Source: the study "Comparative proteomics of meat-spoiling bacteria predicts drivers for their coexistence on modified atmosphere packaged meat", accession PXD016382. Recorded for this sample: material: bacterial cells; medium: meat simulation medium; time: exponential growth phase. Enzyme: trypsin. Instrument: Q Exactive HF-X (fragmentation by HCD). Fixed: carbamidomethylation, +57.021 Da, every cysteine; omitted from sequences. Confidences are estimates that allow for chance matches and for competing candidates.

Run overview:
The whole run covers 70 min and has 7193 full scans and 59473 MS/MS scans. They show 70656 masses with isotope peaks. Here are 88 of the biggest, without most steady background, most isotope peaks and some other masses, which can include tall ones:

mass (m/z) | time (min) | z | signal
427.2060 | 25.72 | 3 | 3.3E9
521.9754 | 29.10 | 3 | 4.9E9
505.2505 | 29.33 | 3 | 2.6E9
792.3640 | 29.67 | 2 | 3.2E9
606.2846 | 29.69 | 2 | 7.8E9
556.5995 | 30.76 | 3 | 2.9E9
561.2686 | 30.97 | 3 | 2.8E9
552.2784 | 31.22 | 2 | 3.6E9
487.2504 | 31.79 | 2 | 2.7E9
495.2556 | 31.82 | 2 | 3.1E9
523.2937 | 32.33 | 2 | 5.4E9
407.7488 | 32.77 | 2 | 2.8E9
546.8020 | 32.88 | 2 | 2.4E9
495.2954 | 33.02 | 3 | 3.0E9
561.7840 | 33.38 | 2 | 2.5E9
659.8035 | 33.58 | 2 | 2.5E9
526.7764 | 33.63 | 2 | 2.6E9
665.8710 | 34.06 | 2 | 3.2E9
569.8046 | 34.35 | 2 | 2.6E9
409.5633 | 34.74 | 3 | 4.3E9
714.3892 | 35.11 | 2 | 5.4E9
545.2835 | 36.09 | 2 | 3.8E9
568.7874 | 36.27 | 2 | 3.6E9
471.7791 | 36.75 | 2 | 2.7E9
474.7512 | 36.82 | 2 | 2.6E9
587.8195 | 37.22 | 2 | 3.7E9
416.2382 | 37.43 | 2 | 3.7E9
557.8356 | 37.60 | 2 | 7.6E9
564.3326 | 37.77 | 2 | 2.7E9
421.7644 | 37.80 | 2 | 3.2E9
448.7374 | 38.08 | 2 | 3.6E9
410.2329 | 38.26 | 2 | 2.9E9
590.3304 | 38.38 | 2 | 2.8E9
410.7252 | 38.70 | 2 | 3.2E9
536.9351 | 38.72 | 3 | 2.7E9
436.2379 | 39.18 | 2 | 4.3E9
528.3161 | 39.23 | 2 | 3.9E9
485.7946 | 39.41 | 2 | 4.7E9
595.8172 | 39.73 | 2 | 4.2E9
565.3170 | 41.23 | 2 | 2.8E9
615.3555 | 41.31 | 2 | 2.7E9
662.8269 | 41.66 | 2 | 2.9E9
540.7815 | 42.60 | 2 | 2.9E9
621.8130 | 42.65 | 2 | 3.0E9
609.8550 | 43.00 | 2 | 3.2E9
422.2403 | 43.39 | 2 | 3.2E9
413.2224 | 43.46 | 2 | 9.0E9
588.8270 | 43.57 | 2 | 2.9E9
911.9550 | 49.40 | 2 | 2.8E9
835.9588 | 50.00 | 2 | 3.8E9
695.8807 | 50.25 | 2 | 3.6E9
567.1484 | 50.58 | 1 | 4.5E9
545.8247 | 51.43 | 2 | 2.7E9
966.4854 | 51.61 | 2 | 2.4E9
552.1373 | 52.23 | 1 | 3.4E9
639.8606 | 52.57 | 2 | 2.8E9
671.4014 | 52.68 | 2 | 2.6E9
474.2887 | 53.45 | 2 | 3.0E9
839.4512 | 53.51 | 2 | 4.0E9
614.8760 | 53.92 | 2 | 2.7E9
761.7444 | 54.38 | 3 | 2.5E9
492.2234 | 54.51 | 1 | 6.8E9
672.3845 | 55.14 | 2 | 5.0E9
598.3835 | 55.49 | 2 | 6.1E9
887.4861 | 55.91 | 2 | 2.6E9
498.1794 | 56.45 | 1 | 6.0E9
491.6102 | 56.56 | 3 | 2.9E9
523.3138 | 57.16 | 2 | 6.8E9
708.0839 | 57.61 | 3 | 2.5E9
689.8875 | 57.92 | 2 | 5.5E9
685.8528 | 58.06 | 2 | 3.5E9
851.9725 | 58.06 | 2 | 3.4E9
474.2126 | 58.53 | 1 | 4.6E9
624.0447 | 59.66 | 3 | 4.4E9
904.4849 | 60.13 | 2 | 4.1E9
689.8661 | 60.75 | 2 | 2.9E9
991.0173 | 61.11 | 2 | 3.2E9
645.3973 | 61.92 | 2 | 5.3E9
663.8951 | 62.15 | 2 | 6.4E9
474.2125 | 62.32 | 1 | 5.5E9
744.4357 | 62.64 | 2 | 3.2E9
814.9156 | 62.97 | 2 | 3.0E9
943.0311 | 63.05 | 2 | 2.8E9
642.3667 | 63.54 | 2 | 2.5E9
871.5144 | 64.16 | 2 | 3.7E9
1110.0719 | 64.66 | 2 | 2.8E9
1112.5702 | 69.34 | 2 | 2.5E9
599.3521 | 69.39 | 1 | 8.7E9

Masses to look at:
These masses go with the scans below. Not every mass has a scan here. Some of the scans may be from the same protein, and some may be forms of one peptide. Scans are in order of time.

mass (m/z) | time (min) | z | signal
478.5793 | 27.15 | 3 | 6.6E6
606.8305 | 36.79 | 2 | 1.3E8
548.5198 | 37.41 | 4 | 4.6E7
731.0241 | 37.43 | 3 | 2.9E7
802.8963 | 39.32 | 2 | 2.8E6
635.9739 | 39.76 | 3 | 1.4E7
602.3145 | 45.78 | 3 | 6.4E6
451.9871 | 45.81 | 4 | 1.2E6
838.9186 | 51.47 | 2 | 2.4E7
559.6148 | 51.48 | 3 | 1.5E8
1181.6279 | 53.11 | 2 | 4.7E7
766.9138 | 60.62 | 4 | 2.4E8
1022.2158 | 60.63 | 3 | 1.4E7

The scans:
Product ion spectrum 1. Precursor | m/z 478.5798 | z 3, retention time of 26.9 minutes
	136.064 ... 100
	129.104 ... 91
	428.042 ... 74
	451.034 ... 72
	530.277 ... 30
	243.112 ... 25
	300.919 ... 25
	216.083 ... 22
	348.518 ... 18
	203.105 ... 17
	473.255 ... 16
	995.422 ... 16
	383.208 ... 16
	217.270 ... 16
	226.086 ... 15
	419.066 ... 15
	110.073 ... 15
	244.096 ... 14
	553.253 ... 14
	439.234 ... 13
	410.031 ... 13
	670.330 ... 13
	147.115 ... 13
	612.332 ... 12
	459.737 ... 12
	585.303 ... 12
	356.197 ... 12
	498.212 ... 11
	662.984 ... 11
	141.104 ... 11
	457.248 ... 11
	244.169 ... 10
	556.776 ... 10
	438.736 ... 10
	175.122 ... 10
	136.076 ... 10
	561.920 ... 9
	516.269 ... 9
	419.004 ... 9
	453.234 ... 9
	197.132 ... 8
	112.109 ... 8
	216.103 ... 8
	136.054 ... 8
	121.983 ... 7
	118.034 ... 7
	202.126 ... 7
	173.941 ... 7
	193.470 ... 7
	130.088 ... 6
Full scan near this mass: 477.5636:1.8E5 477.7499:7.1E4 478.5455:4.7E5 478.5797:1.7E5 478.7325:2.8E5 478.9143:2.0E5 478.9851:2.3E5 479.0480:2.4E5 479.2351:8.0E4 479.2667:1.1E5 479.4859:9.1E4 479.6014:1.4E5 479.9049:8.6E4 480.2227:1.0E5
Labelled peaks: nothing assigned
Peptide call: not identified

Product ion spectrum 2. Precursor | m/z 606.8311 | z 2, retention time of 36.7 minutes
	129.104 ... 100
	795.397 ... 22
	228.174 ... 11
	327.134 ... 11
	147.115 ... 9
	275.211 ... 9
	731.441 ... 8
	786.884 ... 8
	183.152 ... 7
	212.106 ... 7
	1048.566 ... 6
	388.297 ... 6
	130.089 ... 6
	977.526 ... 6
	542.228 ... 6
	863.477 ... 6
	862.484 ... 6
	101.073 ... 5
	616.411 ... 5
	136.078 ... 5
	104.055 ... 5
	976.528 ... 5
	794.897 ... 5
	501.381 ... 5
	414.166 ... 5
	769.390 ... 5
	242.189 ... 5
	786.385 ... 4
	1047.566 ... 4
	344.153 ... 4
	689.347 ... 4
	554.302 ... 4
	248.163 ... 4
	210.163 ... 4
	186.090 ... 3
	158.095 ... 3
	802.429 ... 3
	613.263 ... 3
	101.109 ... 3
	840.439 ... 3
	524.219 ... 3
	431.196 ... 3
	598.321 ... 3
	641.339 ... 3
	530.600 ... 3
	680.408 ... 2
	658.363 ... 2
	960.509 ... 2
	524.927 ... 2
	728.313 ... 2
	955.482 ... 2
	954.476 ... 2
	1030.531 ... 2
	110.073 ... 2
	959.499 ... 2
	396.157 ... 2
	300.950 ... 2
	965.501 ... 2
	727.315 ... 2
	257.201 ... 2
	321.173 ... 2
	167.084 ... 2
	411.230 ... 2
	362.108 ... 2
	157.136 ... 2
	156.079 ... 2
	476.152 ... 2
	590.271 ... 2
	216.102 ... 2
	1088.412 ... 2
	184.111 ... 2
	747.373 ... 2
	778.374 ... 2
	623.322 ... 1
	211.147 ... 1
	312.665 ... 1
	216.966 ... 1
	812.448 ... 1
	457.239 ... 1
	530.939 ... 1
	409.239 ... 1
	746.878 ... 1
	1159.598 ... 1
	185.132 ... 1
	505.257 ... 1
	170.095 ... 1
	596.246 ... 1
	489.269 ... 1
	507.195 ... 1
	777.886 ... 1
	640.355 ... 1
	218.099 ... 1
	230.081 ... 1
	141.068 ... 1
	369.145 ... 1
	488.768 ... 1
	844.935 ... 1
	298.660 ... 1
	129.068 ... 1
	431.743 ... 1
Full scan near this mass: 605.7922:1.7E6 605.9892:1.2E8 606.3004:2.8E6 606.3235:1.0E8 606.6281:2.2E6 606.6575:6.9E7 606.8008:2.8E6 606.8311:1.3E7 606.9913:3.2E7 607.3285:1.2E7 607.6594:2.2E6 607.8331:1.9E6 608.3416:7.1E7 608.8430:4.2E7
Labelled peaks: 101.073 (Q immonium); 101.109 (K immonium); 110.073 (H immonium); 129.104 (y1-H2O); 130.089 (y1-NH3); 136.078 (Y immonium); 147.115 (y1); 248.163 (y2); 409.239 (y7++); 411.230 (y3); 590.271 (b6); 598.321 (p-NH3++); 680.408 (y6); 689.347 (b7); 802.429 (b8); 965.501 (b9)
Peptide call: [Gln->pyro-Glu]-QVANHGVLYTK (90%)
From: DNA starvation/stationary phase protection protein (MX635_09865, A0AAW8RF10)
Probably mixed in: KVPNDSQANMDDILKK (3+, m/z 605.99): 228.174 (b2); 275.211 (y2); 388.297 (y3); 501.381 (y4); 554.302 (b5); 616.411 (y5); 641.339 (b6); 731.441 (y6); 769.390 (b7); 840.439 (b8); 862.484 (y7); 954.476 (b9); 976.528 (y8); 1047.566 (y9)

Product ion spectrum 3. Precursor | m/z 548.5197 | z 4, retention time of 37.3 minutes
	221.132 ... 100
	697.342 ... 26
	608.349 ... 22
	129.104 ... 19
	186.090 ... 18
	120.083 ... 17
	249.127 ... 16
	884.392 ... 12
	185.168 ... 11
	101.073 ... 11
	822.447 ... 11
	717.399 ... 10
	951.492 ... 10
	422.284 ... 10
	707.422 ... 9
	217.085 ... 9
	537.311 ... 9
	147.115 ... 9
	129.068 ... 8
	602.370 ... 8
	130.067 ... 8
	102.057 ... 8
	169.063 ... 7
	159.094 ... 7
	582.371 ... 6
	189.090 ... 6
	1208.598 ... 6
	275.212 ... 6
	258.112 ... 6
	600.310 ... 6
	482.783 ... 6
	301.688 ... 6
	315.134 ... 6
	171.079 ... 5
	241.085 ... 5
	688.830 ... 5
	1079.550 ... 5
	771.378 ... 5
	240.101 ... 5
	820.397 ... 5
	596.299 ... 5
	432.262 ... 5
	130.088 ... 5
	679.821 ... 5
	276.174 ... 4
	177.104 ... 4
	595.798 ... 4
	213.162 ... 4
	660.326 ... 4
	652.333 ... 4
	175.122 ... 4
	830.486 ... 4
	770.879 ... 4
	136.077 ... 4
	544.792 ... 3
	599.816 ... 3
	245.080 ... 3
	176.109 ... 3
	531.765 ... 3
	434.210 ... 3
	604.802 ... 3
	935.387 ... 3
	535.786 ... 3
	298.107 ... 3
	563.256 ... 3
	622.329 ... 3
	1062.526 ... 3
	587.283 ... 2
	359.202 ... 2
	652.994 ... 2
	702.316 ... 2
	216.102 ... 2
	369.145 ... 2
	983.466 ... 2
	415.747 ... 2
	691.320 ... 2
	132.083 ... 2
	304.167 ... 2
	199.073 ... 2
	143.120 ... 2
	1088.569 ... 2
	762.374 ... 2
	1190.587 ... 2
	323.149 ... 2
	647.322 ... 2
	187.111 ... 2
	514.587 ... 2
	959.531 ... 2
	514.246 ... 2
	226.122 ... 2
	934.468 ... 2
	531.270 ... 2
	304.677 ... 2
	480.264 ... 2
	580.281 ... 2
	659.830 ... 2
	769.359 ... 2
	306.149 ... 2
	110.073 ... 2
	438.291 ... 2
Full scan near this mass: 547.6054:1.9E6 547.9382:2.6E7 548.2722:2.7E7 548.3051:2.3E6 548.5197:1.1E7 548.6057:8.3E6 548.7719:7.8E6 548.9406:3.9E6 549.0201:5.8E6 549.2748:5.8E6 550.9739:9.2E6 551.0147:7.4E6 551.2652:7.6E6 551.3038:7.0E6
Labelled peaks: 101.073 (Q immonium); 102.057 (E immonium); 159.094 (W immonium); 175.122 (y1); 189.090 (a2); 199.073 (b2-H2O); 217.085 (b2); 301.688 (y5++); 304.167 (y2); 359.202 (y6++); 415.747 (y7++); 432.262 (y3); 480.264 (y8++); 535.786 (y9-H2O++); 544.792 (y9++); 599.816 (y10-H2O++); 600.310 (y10-NH3++); 602.370 (y5); 652.333 (y11++); 697.342 (y17+++); 702.316 (b6); 717.399 (y6); 830.486 (y7); 959.531 (y8); 1088.569 (y9)
Peptide call: TDENKNWSQEEIDGIKER (99%)
From: DUF59 domain-containing protein (CKN69_10670, A0A2R8A0K3)
Probably mixed in: TFGQEQEDVADFKK (3+, m/z 547.94): 147.115 (y1); 249.127 (b2); 275.212 (y2); 306.149 (b3); 422.284 (y3); 434.210 (b4); 537.311 (y4); 563.256 (b5); 608.349 (y5); 707.422 (y6); 822.447 (y7); 935.387 (b8); 951.492 (y8); 1079.550 (y9); 1208.598 (y10)

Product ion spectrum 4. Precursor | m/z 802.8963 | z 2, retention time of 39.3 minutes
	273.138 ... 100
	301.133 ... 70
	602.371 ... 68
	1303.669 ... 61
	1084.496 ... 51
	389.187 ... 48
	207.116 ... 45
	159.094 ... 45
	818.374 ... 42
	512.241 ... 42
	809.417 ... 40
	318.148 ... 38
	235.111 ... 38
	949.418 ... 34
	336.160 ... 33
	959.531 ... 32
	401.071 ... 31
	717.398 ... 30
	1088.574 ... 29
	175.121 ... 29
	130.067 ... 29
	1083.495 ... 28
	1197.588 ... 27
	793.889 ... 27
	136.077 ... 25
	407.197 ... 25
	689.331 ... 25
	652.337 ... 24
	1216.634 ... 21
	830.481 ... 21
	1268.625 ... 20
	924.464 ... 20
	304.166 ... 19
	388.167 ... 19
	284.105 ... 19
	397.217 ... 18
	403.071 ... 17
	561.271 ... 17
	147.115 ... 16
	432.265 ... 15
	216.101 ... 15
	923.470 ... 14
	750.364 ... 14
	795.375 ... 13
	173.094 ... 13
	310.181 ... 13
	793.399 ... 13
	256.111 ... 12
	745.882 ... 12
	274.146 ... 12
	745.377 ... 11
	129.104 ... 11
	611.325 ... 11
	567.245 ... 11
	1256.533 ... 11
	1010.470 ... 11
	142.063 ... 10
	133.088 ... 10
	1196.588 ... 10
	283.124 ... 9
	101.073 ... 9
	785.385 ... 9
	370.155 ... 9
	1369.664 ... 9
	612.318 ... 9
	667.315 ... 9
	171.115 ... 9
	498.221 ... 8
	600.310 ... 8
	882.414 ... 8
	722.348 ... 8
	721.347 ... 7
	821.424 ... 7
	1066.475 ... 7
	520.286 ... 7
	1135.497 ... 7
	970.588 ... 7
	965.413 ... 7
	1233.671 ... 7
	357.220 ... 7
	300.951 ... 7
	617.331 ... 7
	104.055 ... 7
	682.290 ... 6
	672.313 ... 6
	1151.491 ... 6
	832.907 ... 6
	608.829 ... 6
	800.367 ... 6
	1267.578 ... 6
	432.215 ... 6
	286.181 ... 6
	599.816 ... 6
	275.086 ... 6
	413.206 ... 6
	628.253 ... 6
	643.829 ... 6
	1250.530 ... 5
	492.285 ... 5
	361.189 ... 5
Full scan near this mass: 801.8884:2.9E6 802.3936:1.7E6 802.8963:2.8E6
Labelled peaks: 101.073 (Q immonium); 159.094 (W immonium); 175.121 (y1); 273.138 (a2); 283.124 (b2-H2O); 284.105 (b2-NH3); 301.133 (b2); 304.166 (y2); 370.155 (b3-H2O); 388.167 (b3); 432.265 (y3); 498.221 (b4-H2O); 599.816 (y10-H2O++); 600.310 (y10-NH3++); 602.371 (y5); 643.829 (y11-NH3++); 652.337 (y11++); 717.398 (y6); 745.377 (y12++); 745.882 (y12++ isotope); 793.399 (p-H2O++); 793.889 (p-NH3++); 830.481 (y7); 959.531 (y8); 1088.574 (y9); 1216.634 (y10); 1303.669 (y11)
Peptide call: NWSQEEIDGIKER with an M+1 precursor (90%)
From: DUF59 domain-containing protein (CKN69_10670, A0A2R8A0K3)

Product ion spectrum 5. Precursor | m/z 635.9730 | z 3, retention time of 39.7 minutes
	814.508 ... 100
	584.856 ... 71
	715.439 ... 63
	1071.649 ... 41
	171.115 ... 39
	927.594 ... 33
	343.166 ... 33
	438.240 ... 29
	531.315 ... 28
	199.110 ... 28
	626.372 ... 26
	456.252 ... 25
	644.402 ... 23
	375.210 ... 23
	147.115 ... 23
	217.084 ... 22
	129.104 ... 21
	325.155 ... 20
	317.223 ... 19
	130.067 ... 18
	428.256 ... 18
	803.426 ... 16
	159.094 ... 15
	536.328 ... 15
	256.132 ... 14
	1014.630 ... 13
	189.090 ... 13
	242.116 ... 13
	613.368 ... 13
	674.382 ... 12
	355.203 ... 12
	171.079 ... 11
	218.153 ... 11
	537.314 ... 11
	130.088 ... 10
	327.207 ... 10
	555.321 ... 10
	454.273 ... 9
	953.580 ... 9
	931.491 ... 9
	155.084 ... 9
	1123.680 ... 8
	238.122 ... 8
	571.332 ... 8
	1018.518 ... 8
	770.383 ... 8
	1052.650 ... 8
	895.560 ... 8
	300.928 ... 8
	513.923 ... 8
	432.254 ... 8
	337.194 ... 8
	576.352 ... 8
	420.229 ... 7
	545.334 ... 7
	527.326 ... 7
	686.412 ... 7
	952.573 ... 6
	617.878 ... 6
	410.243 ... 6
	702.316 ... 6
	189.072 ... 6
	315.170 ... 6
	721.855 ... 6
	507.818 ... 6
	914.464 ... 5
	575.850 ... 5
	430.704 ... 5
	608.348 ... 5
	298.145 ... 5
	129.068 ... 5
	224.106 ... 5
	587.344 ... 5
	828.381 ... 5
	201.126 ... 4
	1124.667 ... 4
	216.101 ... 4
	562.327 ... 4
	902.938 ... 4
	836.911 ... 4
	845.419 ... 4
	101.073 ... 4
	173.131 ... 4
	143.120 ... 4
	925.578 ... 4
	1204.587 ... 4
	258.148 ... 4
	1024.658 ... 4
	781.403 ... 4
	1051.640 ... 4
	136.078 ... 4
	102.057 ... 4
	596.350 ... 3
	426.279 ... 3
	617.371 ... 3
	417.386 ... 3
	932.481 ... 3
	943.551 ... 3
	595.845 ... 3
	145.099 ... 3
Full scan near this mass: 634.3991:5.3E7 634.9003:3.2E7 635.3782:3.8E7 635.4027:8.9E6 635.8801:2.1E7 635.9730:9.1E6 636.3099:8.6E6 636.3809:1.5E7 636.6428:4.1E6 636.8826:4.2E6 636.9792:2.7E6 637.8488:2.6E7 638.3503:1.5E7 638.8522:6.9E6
Against scan 3, this peptide measures about 285.15 Da lighter. Recurring here: scan 3's b2 and b6. Moved by the same mass: that scan's y3 to 147.115 (y1 here), y5 to 317.223 (y3 here), y6 to 432.254 (y4 here), y7 to 545.334 (y5 here), y8 to 674.382 (y6 here).
Labelled peaks: 101.073 (Q immonium); 102.057 (E immonium); 129.104 (y1-H2O); 130.088 (y1-NH3); 147.115 (y1); 159.094 (W immonium); 189.090 (a2); 217.084 (b2); 317.223 (y3); 432.254 (y4); 527.326 (y5-H2O); 545.334 (y5); 674.382 (y6); 702.316 (b6); 803.426 (y7); 836.911 (y14-NH3++); 845.419 (y14++); 902.938 (y15++); 914.464 (y8-NH3); 931.491 (y8); 1018.518 (y9)
Peptide call: TDENKNWSQEEIDGIK (99%)
From: DUF59 domain-containing protein (CKN69_10670, A0A2R8A0K3)

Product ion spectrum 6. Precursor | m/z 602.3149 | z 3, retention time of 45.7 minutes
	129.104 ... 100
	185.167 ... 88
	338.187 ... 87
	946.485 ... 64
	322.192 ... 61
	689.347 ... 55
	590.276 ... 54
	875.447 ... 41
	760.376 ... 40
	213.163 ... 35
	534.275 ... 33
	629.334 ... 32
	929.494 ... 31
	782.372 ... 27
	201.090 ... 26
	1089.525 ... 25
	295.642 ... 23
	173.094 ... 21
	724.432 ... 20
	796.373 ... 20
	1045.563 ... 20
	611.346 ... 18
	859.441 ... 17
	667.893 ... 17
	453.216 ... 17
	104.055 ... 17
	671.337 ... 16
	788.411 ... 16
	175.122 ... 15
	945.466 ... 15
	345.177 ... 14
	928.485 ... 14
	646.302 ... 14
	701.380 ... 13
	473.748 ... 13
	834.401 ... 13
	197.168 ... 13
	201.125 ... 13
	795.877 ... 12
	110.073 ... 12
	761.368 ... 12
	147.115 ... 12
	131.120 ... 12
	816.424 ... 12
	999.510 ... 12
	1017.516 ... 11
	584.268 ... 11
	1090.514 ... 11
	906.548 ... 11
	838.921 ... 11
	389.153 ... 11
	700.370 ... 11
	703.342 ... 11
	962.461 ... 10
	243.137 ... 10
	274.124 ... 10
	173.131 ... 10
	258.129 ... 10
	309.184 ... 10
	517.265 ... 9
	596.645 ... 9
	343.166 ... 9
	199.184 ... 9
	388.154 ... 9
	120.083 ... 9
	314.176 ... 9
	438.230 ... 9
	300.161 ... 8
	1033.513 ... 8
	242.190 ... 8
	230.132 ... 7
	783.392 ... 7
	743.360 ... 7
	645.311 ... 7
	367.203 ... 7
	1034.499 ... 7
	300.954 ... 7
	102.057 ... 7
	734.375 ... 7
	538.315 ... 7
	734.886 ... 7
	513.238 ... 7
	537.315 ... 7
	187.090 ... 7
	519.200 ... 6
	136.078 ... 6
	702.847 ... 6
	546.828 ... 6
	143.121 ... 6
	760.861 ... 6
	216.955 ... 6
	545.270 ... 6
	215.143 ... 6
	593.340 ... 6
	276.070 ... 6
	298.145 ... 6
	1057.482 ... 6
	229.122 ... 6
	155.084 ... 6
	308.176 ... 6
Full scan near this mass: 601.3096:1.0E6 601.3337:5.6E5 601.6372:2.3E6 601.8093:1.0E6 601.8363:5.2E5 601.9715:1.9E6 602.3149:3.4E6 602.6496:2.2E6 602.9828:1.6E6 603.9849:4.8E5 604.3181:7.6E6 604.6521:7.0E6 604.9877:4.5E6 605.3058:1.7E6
Labelled peaks: 104.055 (M immonium); 110.073 (H immonium); 136.078 (Y immonium); 175.122 (y1); 242.190 (b2); 295.642 (y4++); 338.187 (y2); 345.177 (y5++); 388.154 (internal-SAND); 438.230 (y7++); 453.216 (y3); 473.748 (y8++); 590.276 (y4); 596.645 (p-NH3+++); 629.334 (b6); 671.337 (y5-H2O); 689.347 (y5); 703.342 (y12++); 734.375 (b14++); 760.376 (b7); 782.372 (y14++); 788.411 (y6); 838.921 (y15++); 859.441 (b8); 875.447 (y7); 928.485 (y8-H2O); 946.485 (y8); 999.510 (b10-H2O); 1017.516 (b10); 1045.563 (y9)
Peptide call: KISANDMVASVVHDYR (99%)
From: DNA starvation/stationary phase protection protein (MX635_09865, A0AAW8RF10)

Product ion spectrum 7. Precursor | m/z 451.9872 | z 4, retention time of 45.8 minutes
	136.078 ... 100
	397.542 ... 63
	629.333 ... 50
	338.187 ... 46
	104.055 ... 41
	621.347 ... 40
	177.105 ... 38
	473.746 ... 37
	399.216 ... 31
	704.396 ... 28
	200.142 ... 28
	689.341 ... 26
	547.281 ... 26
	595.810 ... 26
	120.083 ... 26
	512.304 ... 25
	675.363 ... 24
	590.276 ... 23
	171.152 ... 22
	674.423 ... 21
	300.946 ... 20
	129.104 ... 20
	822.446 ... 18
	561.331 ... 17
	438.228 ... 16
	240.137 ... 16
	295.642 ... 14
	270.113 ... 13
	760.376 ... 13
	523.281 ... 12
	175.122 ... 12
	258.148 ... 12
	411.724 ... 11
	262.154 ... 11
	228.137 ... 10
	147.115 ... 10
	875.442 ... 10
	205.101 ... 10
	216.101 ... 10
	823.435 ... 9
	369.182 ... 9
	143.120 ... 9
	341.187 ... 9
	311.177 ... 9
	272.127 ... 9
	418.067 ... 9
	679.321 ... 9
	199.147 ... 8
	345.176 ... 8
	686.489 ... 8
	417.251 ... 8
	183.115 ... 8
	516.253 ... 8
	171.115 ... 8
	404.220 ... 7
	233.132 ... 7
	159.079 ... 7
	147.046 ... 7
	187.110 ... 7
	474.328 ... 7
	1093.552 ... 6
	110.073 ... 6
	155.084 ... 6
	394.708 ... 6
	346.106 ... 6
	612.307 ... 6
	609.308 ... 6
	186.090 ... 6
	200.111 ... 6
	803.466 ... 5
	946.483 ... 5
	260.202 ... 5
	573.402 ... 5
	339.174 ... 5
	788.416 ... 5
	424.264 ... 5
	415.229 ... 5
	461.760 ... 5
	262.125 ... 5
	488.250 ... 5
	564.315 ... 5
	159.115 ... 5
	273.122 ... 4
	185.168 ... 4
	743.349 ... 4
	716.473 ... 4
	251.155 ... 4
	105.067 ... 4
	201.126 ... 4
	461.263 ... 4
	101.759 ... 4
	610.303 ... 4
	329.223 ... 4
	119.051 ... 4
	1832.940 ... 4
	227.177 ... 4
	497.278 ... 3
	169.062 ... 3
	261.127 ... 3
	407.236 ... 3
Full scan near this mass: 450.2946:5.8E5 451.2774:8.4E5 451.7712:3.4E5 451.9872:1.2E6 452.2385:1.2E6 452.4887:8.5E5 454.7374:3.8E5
Same neutral mass as scan 6, at another charge and at about the same time. The peaks in common include that scan's y4++, y5, y5++, y6, y7, y7++, y8 and y8++.
Labelled peaks: 104.055 (M immonium); 110.073 (H immonium); 136.078 (Y immonium); 175.122 (y1); 240.137 (internal-VAS-H2O); 258.148 (internal-VAS); 273.122 (internal-SAN); 295.642 (y4++); 329.223 (b3); 338.187 (y2); 345.176 (y5++); 394.708 (y6++); 438.228 (y7++); 473.746 (y8++); 497.278 (b5-NH3); 523.281 (y9++); 590.276 (y4); 612.307 (b6-NH3); 629.333 (b6); 689.341 (y5); 743.349 (b7-NH3); 760.376 (b7); 788.416 (y6); 875.442 (y7); 946.483 (y8)
Peptide call: KISANDMVASVVHDYR (99%)
From: DNA starvation/stationary phase protection protein (MX635_09865, A0AAW8RF10)

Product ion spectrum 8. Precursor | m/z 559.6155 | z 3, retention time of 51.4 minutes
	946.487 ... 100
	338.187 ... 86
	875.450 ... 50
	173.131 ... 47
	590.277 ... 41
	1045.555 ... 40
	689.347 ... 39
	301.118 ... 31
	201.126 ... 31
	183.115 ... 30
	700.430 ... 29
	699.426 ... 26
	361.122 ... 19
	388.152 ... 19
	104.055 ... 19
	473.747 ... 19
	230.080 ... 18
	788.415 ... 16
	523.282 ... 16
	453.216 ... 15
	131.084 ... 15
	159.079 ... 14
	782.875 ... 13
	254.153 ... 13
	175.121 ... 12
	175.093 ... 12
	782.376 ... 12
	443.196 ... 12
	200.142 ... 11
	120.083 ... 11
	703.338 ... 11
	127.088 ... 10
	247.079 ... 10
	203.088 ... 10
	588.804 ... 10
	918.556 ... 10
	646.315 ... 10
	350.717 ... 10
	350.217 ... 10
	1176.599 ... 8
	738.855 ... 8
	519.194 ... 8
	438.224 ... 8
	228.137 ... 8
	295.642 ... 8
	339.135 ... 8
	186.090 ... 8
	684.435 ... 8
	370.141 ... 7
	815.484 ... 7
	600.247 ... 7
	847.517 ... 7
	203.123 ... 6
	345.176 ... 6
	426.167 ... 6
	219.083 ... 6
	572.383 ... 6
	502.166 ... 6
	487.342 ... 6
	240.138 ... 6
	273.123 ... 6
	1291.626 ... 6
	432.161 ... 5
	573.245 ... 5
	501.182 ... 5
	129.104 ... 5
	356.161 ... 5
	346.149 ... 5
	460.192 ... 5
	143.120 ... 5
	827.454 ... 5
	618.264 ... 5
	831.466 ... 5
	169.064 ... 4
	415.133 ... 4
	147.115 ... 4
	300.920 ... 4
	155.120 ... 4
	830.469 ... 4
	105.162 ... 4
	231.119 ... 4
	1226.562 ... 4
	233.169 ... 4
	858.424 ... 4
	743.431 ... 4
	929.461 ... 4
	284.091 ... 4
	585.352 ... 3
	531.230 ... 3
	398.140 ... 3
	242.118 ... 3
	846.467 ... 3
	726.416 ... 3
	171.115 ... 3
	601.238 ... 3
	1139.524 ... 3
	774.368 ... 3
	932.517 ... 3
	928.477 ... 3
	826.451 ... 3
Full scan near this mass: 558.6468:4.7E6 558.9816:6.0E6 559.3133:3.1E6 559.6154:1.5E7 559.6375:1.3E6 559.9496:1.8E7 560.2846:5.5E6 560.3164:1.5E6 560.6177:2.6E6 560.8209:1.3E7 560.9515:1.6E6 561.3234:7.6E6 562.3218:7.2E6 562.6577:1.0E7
Compared with scan 7, this peptide measures about 128.10 Da lighter. Shared peaks include that scan's y5, y5++, y6, y7, y7++, y8, y8++ and y9++. Moved by the same mass: that scan's b3 to 201.126 (b2 here).
Labelled peaks: 104.055 (M immonium); 131.084 (internal-SA-CO); 143.120 (internal-VA-CO); 159.079 (internal-SA); 171.115 (internal-VA); 173.131 (a2); 175.121 (y1); 183.115 (b2-H2O); 186.090 (internal-AN); 201.126 (b2); 203.123 (internal-MV-CO); 219.083 (internal-DM-CO); 230.080 (internal-ND); 231.119 (internal-MV); 247.079 (internal-DM); 254.153 (b3-H2O); 273.123 (internal-SAN); 295.642 (y4++); 301.118 (internal-AND); 338.187 (y2); 345.176 (y5++); 346.149 (internal-DMV); 361.122 (internal-NDM); 388.152 (internal-SAND); 432.161 (internal-ANDM); 438.224 (y7++); 453.216 (y3); 460.192 (internal-NDMV); 473.747 (y8++); 523.282 (y9++); 573.245 (y4-NH3); 588.804 (y10++); 590.277 (y4); 646.315 (y11++); 689.347 (y5); 703.338 (y12++); 738.855 (y13++); 782.376 (y14++); 782.875 (y14++ isotope); 788.415 (y6); 858.424 (y7-NH3); 875.450 (y7); 928.477 (y8-H2O); 929.461 (y8-NH3); 946.487 (y8); 1045.555 (y9); 1176.599 (y10); 1291.626 (y11)
Peptide call: ISANDMVASVVHDYR (99%)
From: DNA starvation/stationary phase protection protein (MX635_09865, A0AAW8RF10)

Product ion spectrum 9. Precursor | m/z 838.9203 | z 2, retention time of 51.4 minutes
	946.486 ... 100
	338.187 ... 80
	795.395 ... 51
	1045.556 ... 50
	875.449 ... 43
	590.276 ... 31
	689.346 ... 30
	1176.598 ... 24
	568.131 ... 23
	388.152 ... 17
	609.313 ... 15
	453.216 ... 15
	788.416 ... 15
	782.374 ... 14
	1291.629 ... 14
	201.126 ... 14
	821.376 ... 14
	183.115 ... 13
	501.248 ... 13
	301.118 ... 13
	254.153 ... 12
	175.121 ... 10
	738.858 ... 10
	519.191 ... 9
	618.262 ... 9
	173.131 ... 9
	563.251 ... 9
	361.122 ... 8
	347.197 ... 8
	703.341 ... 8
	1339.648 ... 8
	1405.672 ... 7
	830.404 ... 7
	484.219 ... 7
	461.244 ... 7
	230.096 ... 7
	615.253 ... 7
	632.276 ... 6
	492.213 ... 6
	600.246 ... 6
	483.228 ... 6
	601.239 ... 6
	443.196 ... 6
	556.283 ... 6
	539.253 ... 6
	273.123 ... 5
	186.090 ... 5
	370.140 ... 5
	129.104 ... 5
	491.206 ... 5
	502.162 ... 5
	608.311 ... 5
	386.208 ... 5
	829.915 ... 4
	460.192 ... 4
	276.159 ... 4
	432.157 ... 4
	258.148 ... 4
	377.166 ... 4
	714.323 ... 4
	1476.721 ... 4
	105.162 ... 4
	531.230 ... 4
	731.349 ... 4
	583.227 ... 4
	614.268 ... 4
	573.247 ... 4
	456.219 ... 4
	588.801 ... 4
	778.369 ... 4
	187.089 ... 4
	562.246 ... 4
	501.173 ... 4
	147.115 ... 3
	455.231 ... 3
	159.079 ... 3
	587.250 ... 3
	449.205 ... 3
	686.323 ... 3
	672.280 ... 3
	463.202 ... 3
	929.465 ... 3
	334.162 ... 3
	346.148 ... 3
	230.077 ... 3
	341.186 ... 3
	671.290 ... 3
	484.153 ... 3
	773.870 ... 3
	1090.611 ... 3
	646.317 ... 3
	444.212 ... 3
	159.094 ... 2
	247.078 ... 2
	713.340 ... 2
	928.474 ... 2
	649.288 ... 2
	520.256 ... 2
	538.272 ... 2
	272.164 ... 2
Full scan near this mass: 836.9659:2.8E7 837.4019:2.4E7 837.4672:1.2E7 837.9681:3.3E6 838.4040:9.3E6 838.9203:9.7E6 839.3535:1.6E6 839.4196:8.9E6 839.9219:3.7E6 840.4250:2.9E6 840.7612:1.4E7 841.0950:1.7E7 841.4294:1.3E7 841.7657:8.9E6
The same neutral mass as scan 8, at another charge and at about the same time. Recurring here: scan 8's y9, y10, y10++, y11, y11++, y12++, y13++ and y14++.
Labelled peaks: 159.079 (internal-SA); 173.131 (a2); 175.121 (y1); 183.115 (b2-H2O); 186.090 (internal-AN); 201.126 (b2); 247.078 (internal-DM); 254.153 (b3-H2O); 258.148 (internal-VAS); 272.164 (b3); 273.123 (internal-SAN); 301.118 (internal-AND); 338.187 (y2); 346.148 (internal-DMV); 361.122 (internal-NDM); 386.208 (b4); 388.152 (internal-SAND); 453.216 (y3); 460.192 (internal-NDMV); 483.228 (b5-H2O); 573.247 (y4-NH3); 588.801 (y10++); 590.276 (y4); 614.268 (b6-H2O); 615.253 (b6-NH3); 632.276 (b6); 646.317 (y11++); 689.346 (y5); 703.341 (y12++); 713.340 (b7-H2O); 714.323 (b7-NH3); 731.349 (b7); 738.858 (y13++); 782.374 (y14++); 788.416 (y6); 829.915 (p-H2O++); 830.404 (p-NH3++); 875.449 (y7); 928.474 (y8-H2O); 929.465 (y8-NH3); 946.486 (y8); 1045.556 (y9); 1176.598 (y10); 1291.629 (y11); 1339.648 (b13); 1405.672 (y12); 1476.721 (y13)
Peptide call: ISANDMVASVVHDYR (99%)
From: DNA starvation/stationary phase protection protein (MX635_09865, A0AAW8RF10)

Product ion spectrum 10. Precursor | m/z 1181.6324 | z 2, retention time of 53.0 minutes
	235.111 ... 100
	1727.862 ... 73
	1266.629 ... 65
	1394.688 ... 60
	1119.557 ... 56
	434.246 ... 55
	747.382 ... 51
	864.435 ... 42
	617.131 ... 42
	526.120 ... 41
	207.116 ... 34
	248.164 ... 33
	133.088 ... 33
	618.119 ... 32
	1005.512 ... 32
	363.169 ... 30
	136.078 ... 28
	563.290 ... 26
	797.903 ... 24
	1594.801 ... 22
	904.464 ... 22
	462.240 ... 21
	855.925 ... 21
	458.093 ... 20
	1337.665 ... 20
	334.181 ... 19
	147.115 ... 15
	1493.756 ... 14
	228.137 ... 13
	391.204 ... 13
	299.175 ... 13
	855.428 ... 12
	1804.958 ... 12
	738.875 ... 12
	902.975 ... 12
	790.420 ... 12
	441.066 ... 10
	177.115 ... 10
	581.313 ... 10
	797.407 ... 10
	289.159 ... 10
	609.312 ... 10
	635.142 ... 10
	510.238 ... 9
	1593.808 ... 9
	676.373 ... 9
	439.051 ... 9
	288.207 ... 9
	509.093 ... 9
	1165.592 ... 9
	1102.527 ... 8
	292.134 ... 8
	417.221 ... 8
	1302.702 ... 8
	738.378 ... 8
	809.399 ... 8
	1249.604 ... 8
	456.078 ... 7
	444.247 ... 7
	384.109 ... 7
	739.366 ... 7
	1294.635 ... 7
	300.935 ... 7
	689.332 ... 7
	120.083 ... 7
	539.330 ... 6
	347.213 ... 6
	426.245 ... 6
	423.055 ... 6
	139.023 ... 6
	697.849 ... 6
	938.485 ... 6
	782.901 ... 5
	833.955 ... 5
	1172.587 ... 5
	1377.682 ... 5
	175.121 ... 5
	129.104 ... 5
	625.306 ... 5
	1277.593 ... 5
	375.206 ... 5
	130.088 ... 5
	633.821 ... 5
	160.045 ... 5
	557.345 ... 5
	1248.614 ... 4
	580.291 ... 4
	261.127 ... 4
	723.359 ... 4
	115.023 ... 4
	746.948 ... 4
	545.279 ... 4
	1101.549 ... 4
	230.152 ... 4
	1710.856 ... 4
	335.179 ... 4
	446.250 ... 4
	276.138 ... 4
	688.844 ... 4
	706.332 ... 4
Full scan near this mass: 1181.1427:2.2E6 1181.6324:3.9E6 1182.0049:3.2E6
Labelled peaks: nothing assigned
Peptide call: unidentified

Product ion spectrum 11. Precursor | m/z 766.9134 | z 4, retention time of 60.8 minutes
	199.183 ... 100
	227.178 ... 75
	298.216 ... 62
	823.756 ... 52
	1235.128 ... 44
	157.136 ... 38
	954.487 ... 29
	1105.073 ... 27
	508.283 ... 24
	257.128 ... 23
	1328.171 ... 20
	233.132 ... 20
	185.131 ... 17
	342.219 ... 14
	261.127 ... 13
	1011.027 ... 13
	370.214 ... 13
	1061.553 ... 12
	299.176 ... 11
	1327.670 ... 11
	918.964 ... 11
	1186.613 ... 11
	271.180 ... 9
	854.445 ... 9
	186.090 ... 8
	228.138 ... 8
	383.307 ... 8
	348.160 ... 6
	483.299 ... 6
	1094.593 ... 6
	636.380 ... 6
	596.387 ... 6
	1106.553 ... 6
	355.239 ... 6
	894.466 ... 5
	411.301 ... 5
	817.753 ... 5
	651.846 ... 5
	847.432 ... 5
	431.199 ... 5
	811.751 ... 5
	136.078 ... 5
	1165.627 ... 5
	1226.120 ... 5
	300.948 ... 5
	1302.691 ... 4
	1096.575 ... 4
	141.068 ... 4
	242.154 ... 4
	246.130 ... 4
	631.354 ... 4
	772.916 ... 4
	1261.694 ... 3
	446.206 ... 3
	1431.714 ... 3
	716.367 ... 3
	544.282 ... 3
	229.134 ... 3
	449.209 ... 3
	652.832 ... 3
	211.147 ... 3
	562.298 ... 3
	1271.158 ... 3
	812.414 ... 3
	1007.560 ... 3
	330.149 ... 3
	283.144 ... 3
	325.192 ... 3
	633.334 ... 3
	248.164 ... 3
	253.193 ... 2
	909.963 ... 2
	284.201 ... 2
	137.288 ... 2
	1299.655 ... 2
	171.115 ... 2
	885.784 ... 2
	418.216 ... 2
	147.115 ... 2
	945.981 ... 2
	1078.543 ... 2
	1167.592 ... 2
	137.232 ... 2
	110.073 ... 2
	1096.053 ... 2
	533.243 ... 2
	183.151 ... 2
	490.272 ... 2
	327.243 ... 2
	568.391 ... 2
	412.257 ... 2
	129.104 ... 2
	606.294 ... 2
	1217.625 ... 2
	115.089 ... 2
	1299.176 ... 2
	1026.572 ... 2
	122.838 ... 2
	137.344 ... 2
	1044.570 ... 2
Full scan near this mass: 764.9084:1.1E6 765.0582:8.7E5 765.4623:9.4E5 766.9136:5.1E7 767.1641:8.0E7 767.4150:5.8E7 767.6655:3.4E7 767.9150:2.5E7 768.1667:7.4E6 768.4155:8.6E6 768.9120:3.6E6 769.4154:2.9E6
Labelled peaks: 110.073 (H immonium); 129.104 (y1-H2O); 136.078 (Y immonium); 147.115 (y1); 157.136 (internal-IA-CO); 171.115 (internal-IG); 185.131 (internal-IA); 186.090 (internal-GGA); 199.183 (a2); 227.178 (b2); 228.138 (internal-IGG); 233.132 (internal-PY-CO); 242.154 (internal-AIG); 246.130 (y4-NH3++); 248.164 (y2); 261.127 (internal-PY); 283.144 (internal-GGAP); 298.216 (b3); 299.176 (internal-AIGG); 330.149 (internal-PYS-H2O); 348.160 (internal-PYS); 355.239 (internal-IAIG); 383.307 (a4); 411.301 (b4); 449.209 (internal-PYST); 490.272 (y4-H2O); 508.283 (y4); 562.298 (internal-PYSTL); 568.391 (a7); 596.387 (b7); 633.334 (internal-PYSTLA); 636.380 (y5); 651.846 (y11++); 716.367 (y12++); 772.916 (y13++); 823.756 (y21+++); 847.432 (y22+++); 854.445 (y14++); 894.466 (y7); 909.963 (y15-H2O++); 918.964 (y15++); 945.981 (y16-NH3++); 954.487 (y16++); 1007.560 (y8); 1011.027 (y17++); 1026.572 (b11-H2O); 1061.553 (y18++); 1094.593 (y9); 1096.053 (y19-H2O++); 1105.073 (y19++); 1165.627 (y10); 1186.613 (y20++); 1226.120 (y21-H2O++); 1235.128 (y21++); 1302.691 (y11); 1327.670 (y24++); 1328.171 (y24++ isotope); 1431.714 (y12)
Peptide call: LIAIGGAPYSTLAEYLEHASIEEKPYTK (99%)
From: a variant or close relative of DNA starvation/stationary phase protection protein (MX635_09865, A0AAW8RF10)

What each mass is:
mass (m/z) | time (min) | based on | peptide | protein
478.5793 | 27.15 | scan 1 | not assigned | -
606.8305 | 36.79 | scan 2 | [Gln->pyro-Glu]-QVANHGVLYTK | DNA starvation/stationary phase protection protein (A0AAW8RF10)
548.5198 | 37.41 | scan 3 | TDENKNWSQEEIDGIKER | DUF59 domain-containing protein (A0A2R8A0K3)
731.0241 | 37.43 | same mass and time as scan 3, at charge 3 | TDENKNWSQEEIDGIKER | DUF59 domain-containing protein (A0A2R8A0K3)
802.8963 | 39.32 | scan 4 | NWSQEEIDGIKER with an M+1 precursor | DUF59 domain-containing protein (A0A2R8A0K3)
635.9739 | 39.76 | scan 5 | TDENKNWSQEEIDGIK | DUF59 domain-containing protein (A0A2R8A0K3)
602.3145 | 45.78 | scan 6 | KISANDMVASVVHDYR | DNA starvation/stationary phase protection protein (A0AAW8RF10)
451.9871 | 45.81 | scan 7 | KISANDMVASVVHDYR | DNA starvation/stationary phase protection protein (A0AAW8RF10)
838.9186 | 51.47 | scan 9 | ISANDMVASVVHDYR | DNA starvation/stationary phase protection protein (A0AAW8RF10)
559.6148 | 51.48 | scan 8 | ISANDMVASVVHDYR | DNA starvation/stationary phase protection protein (A0AAW8RF10)
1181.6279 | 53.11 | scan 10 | not assigned | -
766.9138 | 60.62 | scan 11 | LIAIGGAPYSTLAEYLEHASIEEKPYTK | a variant or close relative of DNA starvation/stationary phase protection protein (A0AAW8RF10)
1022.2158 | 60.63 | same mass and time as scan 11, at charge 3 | LIAIGGAPYSTLAEYLEHASIEEKPYTK | a variant or close relative of DNA starvation/stationary phase protection protein (A0AAW8RF10)

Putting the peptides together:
- Scans 2, 6, 7, 8, 9 and 11: 4 peptides of DNA starvation/stationary phase protection protein (MX635_09865, A0AAW8RF10) or of its close relatives.
- Scans 3, 4 and 5: 3 peptides of DUF59 domain-containing protein (CKN69_10670, A0A2R8A0K3). These scans cover residues 2-19 of its 113 residues.